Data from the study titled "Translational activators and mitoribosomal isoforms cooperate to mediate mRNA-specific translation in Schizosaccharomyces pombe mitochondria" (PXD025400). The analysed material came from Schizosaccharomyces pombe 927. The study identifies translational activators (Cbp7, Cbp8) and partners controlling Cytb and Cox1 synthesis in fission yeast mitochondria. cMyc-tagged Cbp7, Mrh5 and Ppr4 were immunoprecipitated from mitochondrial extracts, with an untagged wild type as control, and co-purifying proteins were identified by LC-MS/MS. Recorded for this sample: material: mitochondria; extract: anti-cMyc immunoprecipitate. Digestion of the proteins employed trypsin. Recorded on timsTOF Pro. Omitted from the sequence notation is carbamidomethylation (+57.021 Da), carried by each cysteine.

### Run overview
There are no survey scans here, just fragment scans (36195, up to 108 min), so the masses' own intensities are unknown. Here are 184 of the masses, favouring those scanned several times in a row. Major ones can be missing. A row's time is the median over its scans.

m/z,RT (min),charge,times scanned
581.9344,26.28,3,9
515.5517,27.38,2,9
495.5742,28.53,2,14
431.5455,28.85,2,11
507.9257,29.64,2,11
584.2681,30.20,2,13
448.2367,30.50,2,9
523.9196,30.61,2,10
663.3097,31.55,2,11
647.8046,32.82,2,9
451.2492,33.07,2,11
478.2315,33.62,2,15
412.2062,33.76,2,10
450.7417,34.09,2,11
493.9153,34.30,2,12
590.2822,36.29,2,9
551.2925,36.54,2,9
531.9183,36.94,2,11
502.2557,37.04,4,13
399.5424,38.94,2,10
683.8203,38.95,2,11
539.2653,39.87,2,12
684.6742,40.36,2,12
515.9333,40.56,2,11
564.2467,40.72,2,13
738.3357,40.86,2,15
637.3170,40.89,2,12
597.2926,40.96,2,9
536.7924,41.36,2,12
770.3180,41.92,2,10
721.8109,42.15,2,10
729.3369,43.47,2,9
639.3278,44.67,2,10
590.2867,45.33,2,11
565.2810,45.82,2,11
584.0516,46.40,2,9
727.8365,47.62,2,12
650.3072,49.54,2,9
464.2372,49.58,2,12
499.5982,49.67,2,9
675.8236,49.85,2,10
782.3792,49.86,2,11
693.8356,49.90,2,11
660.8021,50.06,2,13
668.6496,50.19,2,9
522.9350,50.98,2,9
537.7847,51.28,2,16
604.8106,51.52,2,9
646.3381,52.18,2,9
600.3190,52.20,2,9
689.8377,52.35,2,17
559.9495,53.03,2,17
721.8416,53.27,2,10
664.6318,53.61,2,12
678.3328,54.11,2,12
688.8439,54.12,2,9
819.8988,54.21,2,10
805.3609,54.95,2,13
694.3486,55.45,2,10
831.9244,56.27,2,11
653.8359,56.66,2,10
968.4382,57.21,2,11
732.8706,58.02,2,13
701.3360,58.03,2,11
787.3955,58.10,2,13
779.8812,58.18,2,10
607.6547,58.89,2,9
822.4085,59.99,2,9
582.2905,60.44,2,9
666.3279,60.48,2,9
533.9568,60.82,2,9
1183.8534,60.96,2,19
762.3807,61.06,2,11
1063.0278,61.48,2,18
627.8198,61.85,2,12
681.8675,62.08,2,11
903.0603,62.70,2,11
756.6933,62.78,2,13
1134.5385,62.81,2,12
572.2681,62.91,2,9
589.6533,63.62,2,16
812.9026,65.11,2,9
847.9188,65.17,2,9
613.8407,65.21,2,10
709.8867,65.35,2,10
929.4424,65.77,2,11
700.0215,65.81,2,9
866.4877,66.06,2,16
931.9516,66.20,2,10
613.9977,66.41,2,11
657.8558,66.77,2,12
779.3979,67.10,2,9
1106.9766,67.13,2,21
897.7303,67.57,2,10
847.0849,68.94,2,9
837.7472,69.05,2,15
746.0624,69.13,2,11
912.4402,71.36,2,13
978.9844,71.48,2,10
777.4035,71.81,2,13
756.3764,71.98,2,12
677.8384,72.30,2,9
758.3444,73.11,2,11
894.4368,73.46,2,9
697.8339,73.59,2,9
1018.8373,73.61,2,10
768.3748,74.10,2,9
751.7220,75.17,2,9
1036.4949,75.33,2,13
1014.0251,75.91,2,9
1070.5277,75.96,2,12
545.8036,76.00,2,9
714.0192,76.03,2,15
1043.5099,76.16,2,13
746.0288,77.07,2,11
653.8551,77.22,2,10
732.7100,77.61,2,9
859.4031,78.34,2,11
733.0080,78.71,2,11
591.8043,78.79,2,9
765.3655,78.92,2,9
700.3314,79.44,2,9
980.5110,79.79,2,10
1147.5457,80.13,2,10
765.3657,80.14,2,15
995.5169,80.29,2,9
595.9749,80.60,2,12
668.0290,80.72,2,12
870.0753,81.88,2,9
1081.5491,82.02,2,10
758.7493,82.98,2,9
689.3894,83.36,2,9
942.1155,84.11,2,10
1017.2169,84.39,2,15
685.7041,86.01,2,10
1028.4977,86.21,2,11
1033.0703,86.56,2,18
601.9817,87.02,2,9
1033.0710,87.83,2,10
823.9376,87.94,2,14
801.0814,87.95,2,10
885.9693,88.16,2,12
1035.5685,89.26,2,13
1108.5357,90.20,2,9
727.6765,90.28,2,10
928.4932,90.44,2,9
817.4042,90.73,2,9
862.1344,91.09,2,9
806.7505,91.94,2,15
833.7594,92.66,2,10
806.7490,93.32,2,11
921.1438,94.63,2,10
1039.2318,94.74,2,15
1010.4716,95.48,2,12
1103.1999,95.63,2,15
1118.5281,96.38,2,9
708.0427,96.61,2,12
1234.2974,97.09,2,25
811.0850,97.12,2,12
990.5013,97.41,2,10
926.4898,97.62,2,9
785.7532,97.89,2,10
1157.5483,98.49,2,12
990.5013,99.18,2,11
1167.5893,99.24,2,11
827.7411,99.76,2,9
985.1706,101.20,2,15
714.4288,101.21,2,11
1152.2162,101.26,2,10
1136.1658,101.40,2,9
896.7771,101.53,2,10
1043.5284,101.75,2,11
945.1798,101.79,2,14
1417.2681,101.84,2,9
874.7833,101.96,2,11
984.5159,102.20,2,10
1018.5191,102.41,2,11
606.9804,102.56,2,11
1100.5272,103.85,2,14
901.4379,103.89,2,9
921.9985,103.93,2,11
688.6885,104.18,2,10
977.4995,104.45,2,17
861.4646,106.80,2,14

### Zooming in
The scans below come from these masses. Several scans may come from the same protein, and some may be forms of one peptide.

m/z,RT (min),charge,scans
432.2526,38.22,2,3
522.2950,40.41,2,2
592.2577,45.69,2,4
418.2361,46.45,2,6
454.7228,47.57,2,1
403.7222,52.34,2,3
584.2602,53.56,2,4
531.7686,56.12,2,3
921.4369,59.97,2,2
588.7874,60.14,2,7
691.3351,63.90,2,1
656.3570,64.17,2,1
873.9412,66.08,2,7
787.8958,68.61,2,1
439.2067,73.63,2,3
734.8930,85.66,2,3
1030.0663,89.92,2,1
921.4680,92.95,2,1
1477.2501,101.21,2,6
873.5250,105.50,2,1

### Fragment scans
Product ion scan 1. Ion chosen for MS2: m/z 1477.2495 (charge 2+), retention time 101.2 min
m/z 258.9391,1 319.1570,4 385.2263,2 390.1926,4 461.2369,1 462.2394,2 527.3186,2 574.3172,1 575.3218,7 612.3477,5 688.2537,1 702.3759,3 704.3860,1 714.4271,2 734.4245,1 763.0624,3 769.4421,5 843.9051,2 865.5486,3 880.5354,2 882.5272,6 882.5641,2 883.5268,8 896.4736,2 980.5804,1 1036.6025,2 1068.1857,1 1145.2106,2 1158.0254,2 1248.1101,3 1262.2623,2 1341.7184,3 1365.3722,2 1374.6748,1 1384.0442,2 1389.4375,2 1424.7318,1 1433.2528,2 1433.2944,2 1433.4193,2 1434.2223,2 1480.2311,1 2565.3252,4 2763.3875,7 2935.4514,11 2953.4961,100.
Best candidate: VGLGLSLELPGSDEMIQQQQQQLAAQTA, 0.90
From: Probable mitochondrial import receptor subunit tom40 (tom40, O13656)
Peak identities: 319.1570 y3, 390.1926 y4, 461.2369 y5, 527.3186 b6, 574.3172 y6, 702.3759 y7, 769.4421 b8, 882.5272 b9, 1036.6025 b11, 2763.3875 b26, 2953.4961 p

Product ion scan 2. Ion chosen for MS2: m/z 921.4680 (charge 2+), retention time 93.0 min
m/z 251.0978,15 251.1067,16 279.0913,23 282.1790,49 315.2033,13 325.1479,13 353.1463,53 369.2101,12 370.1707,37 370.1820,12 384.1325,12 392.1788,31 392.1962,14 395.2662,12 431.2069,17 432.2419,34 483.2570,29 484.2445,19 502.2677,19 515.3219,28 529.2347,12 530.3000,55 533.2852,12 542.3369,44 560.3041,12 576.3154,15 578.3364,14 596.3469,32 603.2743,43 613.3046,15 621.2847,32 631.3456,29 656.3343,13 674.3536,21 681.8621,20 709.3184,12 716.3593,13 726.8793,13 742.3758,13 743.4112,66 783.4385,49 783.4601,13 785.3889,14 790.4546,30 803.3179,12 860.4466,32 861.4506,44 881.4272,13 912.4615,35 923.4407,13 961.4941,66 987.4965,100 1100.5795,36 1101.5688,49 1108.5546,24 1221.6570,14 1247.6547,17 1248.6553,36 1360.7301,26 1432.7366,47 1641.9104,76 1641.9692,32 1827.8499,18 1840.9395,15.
Best candidate: DYIQTLFTSVNQVGEK, 0.99
From: Probable mitochondrial import receptor subunit tom40 (tom40, O13656)
Peak identities: 251.1067 a2, 392.1788 b3, 432.2419 y4, 560.3041 y5, 603.2743 b5-H2O, 621.2847 b5, 656.3343 y6-H2O, 674.3536 y6, 716.3593 b6-H2O, 860.4466 y8, 881.4272 b7, 912.4615 p-H2O++, 961.4941 y9, 1108.5546 y10, 1221.6570 y11, 1432.7366 y13-H2O
Looks chimeric with: NSPAIIFIDEIDSIAPK [z=2] - 315.2033 y3, 370.1707 b4, 483.2570 b5, 743.4112 b7, 987.4965 y9, 1100.5795 y10, 1247.6547 y11, 1360.7301 y12, 1641.9104 y15

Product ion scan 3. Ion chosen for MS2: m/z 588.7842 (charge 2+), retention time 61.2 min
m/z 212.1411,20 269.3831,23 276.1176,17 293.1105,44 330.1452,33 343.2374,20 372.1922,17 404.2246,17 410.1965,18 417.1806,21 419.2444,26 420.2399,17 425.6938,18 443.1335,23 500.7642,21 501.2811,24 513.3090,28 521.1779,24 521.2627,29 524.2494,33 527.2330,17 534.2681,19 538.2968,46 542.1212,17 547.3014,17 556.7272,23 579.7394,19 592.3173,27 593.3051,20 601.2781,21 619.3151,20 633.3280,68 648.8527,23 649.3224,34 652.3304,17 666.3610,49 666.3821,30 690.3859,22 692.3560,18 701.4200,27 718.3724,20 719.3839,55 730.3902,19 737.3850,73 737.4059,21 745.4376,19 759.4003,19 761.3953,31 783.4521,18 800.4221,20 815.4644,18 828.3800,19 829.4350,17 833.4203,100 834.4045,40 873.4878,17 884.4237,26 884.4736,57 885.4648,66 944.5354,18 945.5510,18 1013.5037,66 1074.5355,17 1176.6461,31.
Best candidate: YEFAQSIYR, 0.99
From: Probable mitochondrial import receptor subunit tom40 (tom40, O13656)
Peak identities: 293.1105 b2, 521.2627 y4-NH3, 538.2968 y4, 649.3224 y5-NH3, 666.3610 y5, 719.3839 y6-H2O, 737.3850 y6, 884.4736 y7, 1013.5037 y8

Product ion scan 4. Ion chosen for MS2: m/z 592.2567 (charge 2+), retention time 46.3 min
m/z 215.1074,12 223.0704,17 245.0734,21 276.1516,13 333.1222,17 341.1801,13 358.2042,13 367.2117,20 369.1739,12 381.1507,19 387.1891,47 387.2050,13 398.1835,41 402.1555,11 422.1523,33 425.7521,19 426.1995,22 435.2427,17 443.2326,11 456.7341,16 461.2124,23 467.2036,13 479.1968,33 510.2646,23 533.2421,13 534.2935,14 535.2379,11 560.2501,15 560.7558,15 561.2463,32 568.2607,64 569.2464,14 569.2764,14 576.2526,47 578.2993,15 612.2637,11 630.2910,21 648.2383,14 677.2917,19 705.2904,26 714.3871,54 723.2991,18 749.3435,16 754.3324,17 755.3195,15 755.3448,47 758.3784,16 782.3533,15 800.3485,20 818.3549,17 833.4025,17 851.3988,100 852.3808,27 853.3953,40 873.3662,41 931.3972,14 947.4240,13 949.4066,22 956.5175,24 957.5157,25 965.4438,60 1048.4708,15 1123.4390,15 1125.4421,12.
Best candidate: AM[Oxidation]NPWYEEK, 0.99
From: Probable mitochondrial import receptor subunit tom40 (tom40, O13656)
Peak identities: 276.1516 y2, 333.1222 b3, 387.1891 y3-H2O, 398.1835 int NPW, 422.1523 int YEE, 426.1995 y6++, 561.2463 int NPWY, 568.2607 y4, 705.2904 int PWYEE, 754.3324 y5, 851.3988 y6, 947.4240 y7-H2O, 965.4438 y7, 1048.4708 y8-CH4SO

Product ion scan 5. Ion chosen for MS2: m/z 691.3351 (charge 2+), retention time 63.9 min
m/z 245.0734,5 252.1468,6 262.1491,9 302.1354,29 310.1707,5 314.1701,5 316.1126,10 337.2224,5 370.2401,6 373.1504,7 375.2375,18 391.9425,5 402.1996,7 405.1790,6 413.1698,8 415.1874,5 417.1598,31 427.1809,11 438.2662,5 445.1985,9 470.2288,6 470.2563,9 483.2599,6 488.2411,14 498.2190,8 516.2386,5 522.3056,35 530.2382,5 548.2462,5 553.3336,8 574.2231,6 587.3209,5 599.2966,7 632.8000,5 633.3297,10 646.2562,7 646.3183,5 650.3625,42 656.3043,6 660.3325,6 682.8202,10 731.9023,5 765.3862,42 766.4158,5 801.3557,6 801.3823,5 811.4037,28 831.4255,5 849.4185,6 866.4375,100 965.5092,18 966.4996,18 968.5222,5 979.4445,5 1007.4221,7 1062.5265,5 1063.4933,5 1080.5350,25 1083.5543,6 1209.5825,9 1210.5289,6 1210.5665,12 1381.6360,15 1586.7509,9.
Best candidate: TAEDVTDQFLSR, 0.99
From: Protein kinase domain-containing protein ppk3 (ppk3, O13733)
Peak identities: 262.1491 y2, 302.1354 b3, 316.1126 int AED, 375.2375 y3, 417.1598 b4, 483.2599 y8++, 498.2190 b5-H2O, 516.2386 b5, 522.3056 y4, 633.3297 y5-NH3, 650.3625 y5, 682.8202 p-NH3++, 765.3862 y6, 849.4185 y7-NH3, 866.4375 y7, 965.5092 y8, 979.4445 a9, 1007.4221 b9, 1062.5265 y9-H2O, 1063.4933 y9-NH3, 1080.5350 y9, 1209.5825 y10

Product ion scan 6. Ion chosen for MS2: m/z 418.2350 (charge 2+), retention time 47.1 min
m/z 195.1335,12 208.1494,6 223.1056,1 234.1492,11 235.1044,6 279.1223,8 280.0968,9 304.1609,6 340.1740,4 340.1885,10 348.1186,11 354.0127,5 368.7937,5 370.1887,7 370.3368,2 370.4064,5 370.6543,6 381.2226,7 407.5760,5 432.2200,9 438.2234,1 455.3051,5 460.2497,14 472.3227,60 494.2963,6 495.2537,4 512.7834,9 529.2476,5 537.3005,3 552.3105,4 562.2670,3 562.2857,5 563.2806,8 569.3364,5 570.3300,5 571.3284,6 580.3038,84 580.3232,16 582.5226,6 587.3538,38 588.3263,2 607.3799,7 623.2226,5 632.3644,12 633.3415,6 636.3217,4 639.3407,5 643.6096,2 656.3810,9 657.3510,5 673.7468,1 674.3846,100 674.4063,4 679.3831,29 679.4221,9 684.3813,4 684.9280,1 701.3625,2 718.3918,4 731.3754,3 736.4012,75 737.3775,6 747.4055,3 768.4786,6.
Best candidate: VGVYLER, 0.90
From: Probable mitochondrial import receptor subunit tom40 (tom40, O13656)
Peak identities: 304.1609 y2, 340.1885 y5++, 563.2806 y4-NH3, 580.3038 y4, 679.3831 y5, 718.3918 y6-H2O, 736.4012 y6

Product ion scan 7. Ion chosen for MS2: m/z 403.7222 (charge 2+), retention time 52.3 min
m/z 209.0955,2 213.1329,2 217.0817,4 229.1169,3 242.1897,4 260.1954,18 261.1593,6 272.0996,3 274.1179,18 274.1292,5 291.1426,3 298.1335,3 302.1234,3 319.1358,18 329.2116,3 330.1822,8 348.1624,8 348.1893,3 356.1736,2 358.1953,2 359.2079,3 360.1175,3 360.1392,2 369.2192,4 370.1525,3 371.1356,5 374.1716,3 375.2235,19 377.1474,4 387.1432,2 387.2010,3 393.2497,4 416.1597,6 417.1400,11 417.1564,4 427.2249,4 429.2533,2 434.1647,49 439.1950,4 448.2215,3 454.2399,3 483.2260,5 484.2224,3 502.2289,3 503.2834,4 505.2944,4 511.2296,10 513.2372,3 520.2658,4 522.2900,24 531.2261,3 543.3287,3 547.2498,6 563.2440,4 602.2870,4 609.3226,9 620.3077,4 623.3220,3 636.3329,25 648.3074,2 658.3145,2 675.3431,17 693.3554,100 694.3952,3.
Best candidate: IGNFDIK, 0.99
From: Delta(14)-sterol reductase erg24 (erg24, Q09195)
Peak identities: 229.1169 int DI, 260.1954 y2, 358.1953 y3-NH3, 375.2235 y3, 377.1474 int NFD, 434.1647 int GNFD, 522.2900 y4, 547.2498 b5, 636.3329 y5, 675.3431 y6-H2O, 693.3554 y6

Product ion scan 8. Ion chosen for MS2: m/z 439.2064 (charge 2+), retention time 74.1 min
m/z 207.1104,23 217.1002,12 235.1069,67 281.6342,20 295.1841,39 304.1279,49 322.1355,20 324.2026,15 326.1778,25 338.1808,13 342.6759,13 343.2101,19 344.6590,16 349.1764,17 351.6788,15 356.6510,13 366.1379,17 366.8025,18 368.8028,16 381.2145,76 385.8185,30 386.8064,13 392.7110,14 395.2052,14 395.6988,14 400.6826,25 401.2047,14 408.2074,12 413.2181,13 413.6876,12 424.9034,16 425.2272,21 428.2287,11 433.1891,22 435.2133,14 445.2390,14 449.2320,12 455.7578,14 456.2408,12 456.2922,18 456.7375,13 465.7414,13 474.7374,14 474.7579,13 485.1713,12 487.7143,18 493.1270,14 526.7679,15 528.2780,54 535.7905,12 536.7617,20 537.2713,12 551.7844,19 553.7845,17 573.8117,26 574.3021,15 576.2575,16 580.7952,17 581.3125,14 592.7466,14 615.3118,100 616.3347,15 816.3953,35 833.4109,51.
Best candidate: DFSFSFK, 0.90
From: Probable mitochondrial import receptor subunit tom40 (tom40, O13656)
Peak identities: 235.1069 a2, 322.1355 a3, 381.2145 y3, 528.2780 y4, 615.3118 y5

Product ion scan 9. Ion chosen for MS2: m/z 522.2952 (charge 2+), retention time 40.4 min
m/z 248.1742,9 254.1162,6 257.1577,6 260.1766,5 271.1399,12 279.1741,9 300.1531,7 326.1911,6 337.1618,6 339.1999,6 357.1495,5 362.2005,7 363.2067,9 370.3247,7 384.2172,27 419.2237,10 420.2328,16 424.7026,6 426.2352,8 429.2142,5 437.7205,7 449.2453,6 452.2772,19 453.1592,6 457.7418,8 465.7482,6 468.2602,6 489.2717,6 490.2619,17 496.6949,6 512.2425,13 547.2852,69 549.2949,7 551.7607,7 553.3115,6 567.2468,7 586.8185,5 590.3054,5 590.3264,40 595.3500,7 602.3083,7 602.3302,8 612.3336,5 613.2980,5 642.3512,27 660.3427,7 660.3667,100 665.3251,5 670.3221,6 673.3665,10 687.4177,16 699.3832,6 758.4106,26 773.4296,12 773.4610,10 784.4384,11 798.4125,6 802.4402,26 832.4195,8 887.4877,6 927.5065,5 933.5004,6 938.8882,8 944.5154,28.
Best candidate: VGNLIGAGNTK, 0.99
From: Uncharacterized transporter C4B3.13 (SPCC4B3.13, Q9USK3)
Peak identities: 254.1162 b3-NH3, 271.1399 b3, 362.2005 y3, 384.2172 b4, 419.2237 y4, 490.2619 y5, 547.2852 y6, 642.3512 y7-H2O, 660.3667 y7, 773.4610 y8, 887.4877 y9, 927.5065 y10-NH3, 944.5154 y10

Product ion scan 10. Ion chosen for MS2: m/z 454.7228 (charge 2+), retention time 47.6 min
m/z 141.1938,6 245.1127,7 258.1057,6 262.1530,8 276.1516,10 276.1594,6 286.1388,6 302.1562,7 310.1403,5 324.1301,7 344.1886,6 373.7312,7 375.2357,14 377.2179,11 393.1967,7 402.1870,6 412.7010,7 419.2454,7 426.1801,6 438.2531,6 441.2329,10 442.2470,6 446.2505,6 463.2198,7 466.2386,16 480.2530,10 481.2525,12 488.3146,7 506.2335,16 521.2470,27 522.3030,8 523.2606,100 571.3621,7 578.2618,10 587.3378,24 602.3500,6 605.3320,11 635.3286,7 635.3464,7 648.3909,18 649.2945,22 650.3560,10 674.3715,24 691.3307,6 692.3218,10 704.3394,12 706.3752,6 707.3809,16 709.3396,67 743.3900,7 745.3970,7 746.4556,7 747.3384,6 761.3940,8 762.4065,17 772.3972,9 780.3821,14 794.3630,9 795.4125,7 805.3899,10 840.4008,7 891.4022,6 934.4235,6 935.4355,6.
Best candidate: QAWGGFSR, 0.99
From: Uncharacterized transporter C4B3.13 (SPCC4B3.13, Q9USK3)
Peak identities: 262.1530 y2, 426.1801 b4-NH3, 466.2386 y4, 506.2335 y5-NH3, 523.2606 y5, 691.3307 y6-H2O, 692.3218 y6-NH3, 709.3396 y6, 780.3821 y7

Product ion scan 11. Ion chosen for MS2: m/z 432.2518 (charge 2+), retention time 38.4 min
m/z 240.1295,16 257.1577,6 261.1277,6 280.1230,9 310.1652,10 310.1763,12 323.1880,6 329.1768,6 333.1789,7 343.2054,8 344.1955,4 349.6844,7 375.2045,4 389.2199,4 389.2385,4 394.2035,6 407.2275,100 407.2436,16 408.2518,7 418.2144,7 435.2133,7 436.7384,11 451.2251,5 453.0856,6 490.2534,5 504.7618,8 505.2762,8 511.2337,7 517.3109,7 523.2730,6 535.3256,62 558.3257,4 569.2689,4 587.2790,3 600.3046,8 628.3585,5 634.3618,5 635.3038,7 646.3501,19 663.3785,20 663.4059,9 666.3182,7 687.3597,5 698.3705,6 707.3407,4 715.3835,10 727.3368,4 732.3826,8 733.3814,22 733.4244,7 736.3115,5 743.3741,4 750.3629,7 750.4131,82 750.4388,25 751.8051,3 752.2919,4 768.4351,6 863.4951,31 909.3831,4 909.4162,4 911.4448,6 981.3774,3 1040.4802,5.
Best candidate: SAGIKPYK, 0.25
From: Adenylate cyclase (cyr1, P14605), if the peptide is right
Peak identities: 310.1763 y2, 329.1768 b4, 389.2199 y3-H2O, 407.2275 y3, 517.3109 y4-H2O, 535.3256 y4, 863.4951 p

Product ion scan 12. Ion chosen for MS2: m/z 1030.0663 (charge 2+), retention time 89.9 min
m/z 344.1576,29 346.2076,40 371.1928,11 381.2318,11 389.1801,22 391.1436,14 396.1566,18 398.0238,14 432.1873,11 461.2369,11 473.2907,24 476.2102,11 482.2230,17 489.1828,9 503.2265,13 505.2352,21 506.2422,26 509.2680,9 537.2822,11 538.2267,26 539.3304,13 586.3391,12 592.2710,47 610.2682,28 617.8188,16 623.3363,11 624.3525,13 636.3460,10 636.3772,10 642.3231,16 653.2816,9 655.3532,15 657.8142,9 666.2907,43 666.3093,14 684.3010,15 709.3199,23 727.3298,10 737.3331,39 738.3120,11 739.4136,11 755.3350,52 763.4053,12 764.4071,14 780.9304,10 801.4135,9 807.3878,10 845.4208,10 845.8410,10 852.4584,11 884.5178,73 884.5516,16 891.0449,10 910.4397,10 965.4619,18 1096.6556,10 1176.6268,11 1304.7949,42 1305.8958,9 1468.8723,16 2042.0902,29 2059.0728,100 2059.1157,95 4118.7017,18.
Best candidate: YAAAGASYPLPIPASGLLAQK, 0.90
From: Uncharacterized protein C630.07c (SPAC630.07c, Q9UUH5)
Peak identities: 346.2076 y3, 461.2369 int SYPL, 505.2352 b6, 592.2710 b7, 755.3350 b8, 884.5178 y9, 965.4619 b10, 1304.7949 y13, 2059.1157 p

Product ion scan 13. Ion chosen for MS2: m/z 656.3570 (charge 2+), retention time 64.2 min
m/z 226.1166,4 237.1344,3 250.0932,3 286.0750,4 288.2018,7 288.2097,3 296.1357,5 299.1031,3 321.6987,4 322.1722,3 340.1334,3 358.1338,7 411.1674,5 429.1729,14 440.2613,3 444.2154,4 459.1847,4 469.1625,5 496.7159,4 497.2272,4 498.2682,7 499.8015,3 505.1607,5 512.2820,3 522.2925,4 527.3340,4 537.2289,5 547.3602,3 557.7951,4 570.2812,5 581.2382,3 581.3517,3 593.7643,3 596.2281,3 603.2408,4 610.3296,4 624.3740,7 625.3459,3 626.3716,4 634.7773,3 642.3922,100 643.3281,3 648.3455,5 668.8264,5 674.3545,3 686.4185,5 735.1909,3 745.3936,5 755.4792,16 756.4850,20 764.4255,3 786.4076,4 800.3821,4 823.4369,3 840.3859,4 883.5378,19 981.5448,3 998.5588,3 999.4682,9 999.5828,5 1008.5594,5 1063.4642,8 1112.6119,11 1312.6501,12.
Best candidate: AQNDQLPSLGLR, 0.99
From: mRNA decapping complex subunit 2 (dcp2, O13828)
Peak identities: 288.2018 y2, 296.1357 b3-H2O, 321.6987 y6++, 358.1338 int QND, 411.1674 b4-H2O, 429.1729 b4, 527.3340 y5-H2O, 624.3740 y6-H2O, 642.3922 y6, 755.4792 y7, 883.5378 y8, 981.5448 y9-NH3, 998.5588 y9, 1112.6119 y10

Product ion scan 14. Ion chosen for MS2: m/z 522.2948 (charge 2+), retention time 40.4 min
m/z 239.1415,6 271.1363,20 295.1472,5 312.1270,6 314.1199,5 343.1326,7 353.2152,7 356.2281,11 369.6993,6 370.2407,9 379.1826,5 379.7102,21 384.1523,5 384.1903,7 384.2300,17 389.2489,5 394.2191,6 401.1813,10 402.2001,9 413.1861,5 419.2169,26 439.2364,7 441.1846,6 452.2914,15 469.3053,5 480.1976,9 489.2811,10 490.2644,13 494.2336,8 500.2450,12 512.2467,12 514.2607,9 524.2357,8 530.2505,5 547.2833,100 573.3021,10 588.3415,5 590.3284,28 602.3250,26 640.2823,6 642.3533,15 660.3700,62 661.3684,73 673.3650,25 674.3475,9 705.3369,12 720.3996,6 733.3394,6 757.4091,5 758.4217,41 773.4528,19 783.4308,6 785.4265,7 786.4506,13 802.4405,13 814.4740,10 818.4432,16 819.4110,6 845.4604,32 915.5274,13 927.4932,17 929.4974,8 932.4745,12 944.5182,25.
The same precursor as scan 9 and at about the same time. The peaks in common include that scan's b3, y5, y6, y7, y8 and y10.
Best candidate: VGNLIGAGNTK, 0.99
From: Uncharacterized transporter C4B3.13 (SPCC4B3.13, Q9USK3)
Peak identities: 271.1363 b3, 356.2281 a4, 384.2300 b4, 402.2001 y4-NH3, 490.2644 y5, 530.2505 y6-NH3, 547.2833 y6, 642.3533 y7-H2O, 660.3700 y7, 773.4528 y8, 927.4932 y10-NH3, 944.5182 y10
Looks chimeric with: LSSPATLNSR [z=2] - 489.2811 y4, 590.3284 y5, 661.3684 y6, 758.4217 y7

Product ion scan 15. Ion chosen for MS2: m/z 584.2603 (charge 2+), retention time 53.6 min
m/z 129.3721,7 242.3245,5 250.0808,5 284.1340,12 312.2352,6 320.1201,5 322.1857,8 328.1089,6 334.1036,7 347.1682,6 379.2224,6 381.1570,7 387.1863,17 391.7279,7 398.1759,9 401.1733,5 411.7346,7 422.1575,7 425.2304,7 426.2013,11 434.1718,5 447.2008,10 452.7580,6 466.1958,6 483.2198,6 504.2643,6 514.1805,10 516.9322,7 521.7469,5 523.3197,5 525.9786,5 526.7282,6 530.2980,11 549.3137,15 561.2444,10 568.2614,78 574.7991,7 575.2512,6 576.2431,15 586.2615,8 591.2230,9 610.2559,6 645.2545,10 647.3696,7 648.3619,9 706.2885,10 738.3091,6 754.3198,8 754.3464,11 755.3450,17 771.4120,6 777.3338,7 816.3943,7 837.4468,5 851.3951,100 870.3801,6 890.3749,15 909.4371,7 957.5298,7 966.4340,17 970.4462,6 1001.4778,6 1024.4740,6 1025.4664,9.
Relative to scan 4, the neutral mass is about 15.99 Da lighter. Shared peaks include scan 4's y4, y5, y6 and y6++.
Best candidate: AMNPWYEEK, 0.95
From: Probable mitochondrial import receptor subunit tom40 (tom40, O13656)
Peak identities: 387.1863 y3-H2O, 422.1575 int YEE, 426.2013 y6++, 447.2008 int PWY, 483.2198 y7++, 561.2444 int NPWY, 568.2614 y4, 575.2512 p-H2O++, 576.2431 int PWYE, 754.3464 y5, 851.3951 y6

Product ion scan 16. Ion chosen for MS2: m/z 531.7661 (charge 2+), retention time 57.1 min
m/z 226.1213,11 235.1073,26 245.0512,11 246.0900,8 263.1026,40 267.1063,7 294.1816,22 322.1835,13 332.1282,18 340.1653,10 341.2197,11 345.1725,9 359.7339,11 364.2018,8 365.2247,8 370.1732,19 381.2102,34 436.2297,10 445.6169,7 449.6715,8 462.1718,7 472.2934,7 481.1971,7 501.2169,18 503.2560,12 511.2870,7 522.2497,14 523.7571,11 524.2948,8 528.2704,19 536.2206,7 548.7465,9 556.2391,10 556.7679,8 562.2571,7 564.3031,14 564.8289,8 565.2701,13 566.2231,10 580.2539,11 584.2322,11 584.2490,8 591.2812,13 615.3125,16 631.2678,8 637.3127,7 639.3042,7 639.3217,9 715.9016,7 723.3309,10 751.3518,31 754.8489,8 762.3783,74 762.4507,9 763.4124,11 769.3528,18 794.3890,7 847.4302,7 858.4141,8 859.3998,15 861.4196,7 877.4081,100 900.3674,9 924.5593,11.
Best candidate: GKDFSFSFK, 0.99
From: Probable mitochondrial import receptor subunit tom40 (tom40, O13656)
Peak identities: 294.1816 y2, 381.2102 y3, 503.2560 y8++, 615.3125 y5, 751.3518 b7-H2O, 762.3783 y6, 769.3528 b7, 859.3998 y7-H2O, 877.4081 y7

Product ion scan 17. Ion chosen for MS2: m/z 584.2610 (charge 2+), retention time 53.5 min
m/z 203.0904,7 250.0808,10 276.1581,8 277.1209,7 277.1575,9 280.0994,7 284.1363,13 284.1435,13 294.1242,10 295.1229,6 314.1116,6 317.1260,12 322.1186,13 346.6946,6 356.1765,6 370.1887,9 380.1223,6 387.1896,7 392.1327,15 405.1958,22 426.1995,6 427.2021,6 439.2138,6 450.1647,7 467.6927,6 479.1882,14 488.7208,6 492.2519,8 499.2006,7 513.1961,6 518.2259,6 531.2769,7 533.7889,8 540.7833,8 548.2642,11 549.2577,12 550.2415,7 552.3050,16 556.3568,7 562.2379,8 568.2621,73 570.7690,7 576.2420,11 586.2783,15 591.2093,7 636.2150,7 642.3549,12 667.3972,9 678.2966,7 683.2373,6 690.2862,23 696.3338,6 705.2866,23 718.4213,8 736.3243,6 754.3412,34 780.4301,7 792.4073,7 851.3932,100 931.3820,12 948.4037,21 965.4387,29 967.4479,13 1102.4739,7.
Same precursor as scan 15 and at about the same time. Recurring here: that scan's y4, y5, y6 and y6++.
Best candidate: AMNPWYEEK, 0.99
From: Probable mitochondrial import receptor subunit tom40 (tom40, O13656)
Peak identities: 276.1581 y2, 317.1260 b3, 387.1896 y3-H2O, 405.1958 y3, 426.1995 y6++, 568.2621 y4, 576.2420 int PWYE, 705.2866 int PWYEE, 736.3243 y5-H2O, 754.3412 y5, 851.3932 y6, 948.4037 y7-NH3, 965.4387 y7

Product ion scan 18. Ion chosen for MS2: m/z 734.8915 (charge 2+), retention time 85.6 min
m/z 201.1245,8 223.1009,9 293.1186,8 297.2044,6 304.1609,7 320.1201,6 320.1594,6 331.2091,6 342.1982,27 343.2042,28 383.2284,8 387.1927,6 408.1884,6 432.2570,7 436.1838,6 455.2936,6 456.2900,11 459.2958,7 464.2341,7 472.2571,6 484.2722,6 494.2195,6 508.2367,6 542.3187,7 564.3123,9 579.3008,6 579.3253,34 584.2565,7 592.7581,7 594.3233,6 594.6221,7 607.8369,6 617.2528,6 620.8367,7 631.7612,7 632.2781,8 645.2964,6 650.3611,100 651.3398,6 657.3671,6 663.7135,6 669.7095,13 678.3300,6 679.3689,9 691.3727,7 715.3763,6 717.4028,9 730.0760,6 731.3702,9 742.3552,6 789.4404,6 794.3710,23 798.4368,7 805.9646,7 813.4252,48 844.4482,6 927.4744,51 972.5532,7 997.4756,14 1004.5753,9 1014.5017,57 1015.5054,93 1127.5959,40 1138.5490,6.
Best candidate: DILLSNYAFTGVR, 0.99
From: Probable mitochondrial import receptor subunit tom40 (tom40, O13656)
Peak identities: 201.1245 a2, 320.1594 int AFT, 331.2091 y3, 342.1982 b3, 432.2570 y4, 436.1838 int SNYA, 455.2936 b4, 464.2341 y8++, 542.3187 b5, 579.3253 y5, 620.8367 y11++, 650.3611 y6, 813.4252 y7, 927.4744 y8, 997.4756 y9-NH3, 1014.5017 y9, 1127.5959 y10

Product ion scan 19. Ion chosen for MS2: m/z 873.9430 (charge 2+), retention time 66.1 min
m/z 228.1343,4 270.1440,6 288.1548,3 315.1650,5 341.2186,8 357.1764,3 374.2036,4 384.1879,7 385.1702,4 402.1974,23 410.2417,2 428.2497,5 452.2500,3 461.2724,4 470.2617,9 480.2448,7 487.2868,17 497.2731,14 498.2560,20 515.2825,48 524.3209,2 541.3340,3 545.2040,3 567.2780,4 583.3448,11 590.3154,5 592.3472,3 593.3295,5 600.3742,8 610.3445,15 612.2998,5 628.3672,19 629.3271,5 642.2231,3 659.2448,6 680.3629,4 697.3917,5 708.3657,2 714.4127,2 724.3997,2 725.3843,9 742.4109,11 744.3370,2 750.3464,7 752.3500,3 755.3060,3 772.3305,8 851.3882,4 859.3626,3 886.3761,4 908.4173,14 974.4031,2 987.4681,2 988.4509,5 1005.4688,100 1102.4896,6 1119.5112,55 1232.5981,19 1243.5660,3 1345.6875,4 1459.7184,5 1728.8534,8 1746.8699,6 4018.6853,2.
Best candidate: SSLNLINPGTCENLSK, 0.99
From: Probable mitochondrial import receptor subunit tom40 (tom40, O13656)
Peak identities: 228.1343 int LN, 270.1440 b3-H2O, 288.1548 b3, 315.1650 int SLN, 341.2186 int LNL, 357.1764 int ENL, 374.2036 a4, 384.1879 b4-H2O, 385.1702 b4-NH3, 402.1974 b4, 428.2497 int SLNL, 461.2724 y4, 487.2868 a5, 497.2731 b5-H2O, 498.2560 b5-NH3, 515.2825 b5, 545.2040 int PGTCE, 590.3154 y5, 600.3742 a6, 628.3672 b6, 659.2448 int PGTCEN, 714.4127 a7, 724.3997 b7-H2O, 725.3843 b7-NH3, 742.4109 b7, 750.3464 y6, 851.3882 y7, 908.4173 y8, 988.4509 y9-NH3, 1005.4688 y9, 1102.4896 y10-NH3, 1119.5112 y10, 1232.5981 y11, 1345.6875 y12, 1459.7184 y13, 1746.8699 p

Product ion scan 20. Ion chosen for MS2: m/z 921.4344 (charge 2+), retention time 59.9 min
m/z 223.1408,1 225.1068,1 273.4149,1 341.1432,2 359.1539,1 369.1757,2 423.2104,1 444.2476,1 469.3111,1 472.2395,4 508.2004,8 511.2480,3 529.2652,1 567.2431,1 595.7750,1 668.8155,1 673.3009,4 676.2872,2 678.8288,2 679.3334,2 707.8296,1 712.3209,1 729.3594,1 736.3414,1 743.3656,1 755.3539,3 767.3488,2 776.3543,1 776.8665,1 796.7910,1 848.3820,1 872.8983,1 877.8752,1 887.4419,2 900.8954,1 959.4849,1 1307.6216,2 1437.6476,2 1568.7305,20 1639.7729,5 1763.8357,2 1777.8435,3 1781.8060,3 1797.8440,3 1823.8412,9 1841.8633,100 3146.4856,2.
Best candidate: PSSSIGPEEATLSYM[Oxidation]TR, 0.90
From: Probable mitochondrial import receptor subunit tom40 (tom40, O13656)
Peak identities: 341.1432 b4-H2O, 359.1539 b4, 423.2104 y3, 444.2476 a5, 472.2395 b5, 511.2480 b6-H2O, 529.2652 b6, 673.3009 y5, 755.3539 b8, 776.8665 y14-H2O++, 872.8983 y16++, 887.4419 y7, 1639.7729 y15-H2O, 1841.8633 p

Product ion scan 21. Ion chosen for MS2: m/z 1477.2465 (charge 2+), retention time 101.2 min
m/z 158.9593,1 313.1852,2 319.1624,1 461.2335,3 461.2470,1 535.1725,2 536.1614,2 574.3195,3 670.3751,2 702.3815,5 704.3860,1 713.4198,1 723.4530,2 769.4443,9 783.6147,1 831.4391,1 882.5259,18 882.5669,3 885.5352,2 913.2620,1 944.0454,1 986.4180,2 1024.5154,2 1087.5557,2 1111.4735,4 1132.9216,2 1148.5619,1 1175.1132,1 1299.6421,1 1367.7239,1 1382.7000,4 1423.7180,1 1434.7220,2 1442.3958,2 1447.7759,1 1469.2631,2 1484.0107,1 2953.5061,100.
The same precursor as scan 1 and at about the same time. The peaks in common include that scan's b8, b9, y3, y5, y6 and y7.
Best candidate: VGLGLSLELPGSDEMIQQQQQQLAAQTA, 0.90
From: Probable mitochondrial import receptor subunit tom40 (tom40, O13656)
Peak identities: 313.1852 int QLA, 319.1624 y3, 461.2335 y5, 574.3195 y6, 702.3815 y7, 769.4443 b8, 882.5259 b9, 1367.7239 b14, 2953.5061 p

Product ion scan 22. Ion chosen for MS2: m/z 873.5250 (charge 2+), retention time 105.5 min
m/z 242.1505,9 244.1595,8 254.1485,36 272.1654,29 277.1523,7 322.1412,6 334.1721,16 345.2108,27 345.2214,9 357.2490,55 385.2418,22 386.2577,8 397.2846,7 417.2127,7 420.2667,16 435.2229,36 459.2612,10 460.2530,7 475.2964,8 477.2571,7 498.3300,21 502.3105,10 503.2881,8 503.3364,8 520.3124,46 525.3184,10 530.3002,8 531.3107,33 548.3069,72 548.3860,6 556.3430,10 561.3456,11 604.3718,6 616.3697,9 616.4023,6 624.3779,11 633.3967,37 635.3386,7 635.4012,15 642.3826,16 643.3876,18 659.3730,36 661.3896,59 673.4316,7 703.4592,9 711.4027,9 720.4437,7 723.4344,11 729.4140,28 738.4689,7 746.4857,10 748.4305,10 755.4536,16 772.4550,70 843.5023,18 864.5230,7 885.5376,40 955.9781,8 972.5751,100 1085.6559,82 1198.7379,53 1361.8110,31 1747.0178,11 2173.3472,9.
Best candidate: LTGIYIISLLQSVTPK, 0.99
From: Probable mitochondrial import receptor subunit tom40 (tom40, O13656)
Peak identities: 242.1505 int LQ, 254.1485 b3-H2O, 272.1654 b3, 277.1523 int IY, 345.2108 y3, 357.2490 a4, 385.2418 b4, 435.2229 int TGIY, 520.3124 a5, 530.3002 b5-H2O, 531.3107 y5, 548.3069 b5, 633.3967 a6, 643.3876 b6-H2O, 659.3730 y6, 661.3896 b6, 772.4550 y7, 843.5023 b8-H2O, 864.5230 p-H2O++, 885.5376 y8, 972.5751 y9, 1085.6559 y10, 1198.7379 y11, 1361.8110 y12

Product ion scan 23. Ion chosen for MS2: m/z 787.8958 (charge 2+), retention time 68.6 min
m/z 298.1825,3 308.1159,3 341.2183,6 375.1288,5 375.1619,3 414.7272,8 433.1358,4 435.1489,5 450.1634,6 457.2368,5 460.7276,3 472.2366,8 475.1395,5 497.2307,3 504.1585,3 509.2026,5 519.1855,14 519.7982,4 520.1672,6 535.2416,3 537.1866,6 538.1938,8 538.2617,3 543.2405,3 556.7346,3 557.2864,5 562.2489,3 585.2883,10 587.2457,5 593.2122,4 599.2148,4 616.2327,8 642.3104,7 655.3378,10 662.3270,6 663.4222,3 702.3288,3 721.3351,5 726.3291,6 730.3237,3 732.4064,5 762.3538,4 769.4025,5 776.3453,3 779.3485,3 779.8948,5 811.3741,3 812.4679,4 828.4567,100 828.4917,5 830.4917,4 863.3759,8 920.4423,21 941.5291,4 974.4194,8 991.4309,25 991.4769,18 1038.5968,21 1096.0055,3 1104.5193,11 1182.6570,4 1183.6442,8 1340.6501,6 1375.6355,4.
Best candidate: DNYGSPIPGTVIADR, 0.90
From: Probable proteasome subunit alpha type-7 (pre10, O59770)
Peak identities: 375.1288 b3-H2O, 414.7272 y8++, 433.1358 b4-NH3, 450.1634 b4, 457.2368 y4-NH3, 519.1855 b5-H2O, 519.7982 y10++, 520.1672 b5-NH3, 537.1866 b5, 616.2327 b6-H2O, 828.4567 y8, 941.5291 y9, 1038.5968 y10, 1182.6570 y12

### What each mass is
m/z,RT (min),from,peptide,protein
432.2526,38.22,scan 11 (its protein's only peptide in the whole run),SAGIKPYK (only a guess),"cyr1, if the peptide is right (rests on one peptide)"
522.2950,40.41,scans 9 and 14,VGNLIGAGNTK,SPCC4B3.13
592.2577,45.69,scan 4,AM[Oxidation]NPWYEEK,tom40
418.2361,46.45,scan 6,VGVYLER,tom40
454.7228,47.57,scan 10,QAWGGFSR,SPCC4B3.13
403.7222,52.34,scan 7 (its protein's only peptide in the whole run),IGNFDIK,erg24 (rests on one peptide)
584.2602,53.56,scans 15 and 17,AMNPWYEEK,tom40
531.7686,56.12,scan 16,GKDFSFSFK,tom40
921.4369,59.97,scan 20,PSSSIGPEEATLSYM[Oxidation]TR,tom40
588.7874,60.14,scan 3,YEFAQSIYR,tom40
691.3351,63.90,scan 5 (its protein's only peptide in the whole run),TAEDVTDQFLSR,ppk3 (rests on one peptide)
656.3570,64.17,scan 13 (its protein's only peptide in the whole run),AQNDQLPSLGLR,dcp2 (rests on one peptide)
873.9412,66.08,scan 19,SSLNLINPGTCENLSK,tom40
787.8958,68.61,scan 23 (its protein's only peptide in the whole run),DNYGSPIPGTVIADR,pre10 (rests on one peptide)
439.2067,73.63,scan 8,DFSFSFK,tom40
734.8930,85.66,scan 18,DILLSNYAFTGVR,tom40
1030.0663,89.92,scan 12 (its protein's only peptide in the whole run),YAAAGASYPLPIPASGLLAQK,SPAC630.07c (rests on one peptide)
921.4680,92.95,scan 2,DYIQTLFTSVNQVGEK,tom40
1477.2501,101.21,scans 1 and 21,VGLGLSLELPGSDEMIQQQQQQLAAQTA,tom40
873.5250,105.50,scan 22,LTGIYIISLLQSVTPK,tom40

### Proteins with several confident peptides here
- Scans 1, 2, 3, 4, 6, 8, 15, 16, 17, 18, 19, 20, 21 and 22: 11 peptides of Probable mitochondrial import receptor subunit tom40 (tom40, O13656). These scans cover residues 2-17, 23-38, 43-55, 144-177, 189-205, 271-279, 288-294 and 317-344 of its 344 residues.
- Scans 9, 10 and 14: 2 peptides of Uncharacterized transporter C4B3.13 (SPCC4B3.13, Q9USK3). These scans cover residues 306-313 and 383-393 of its 539 residues.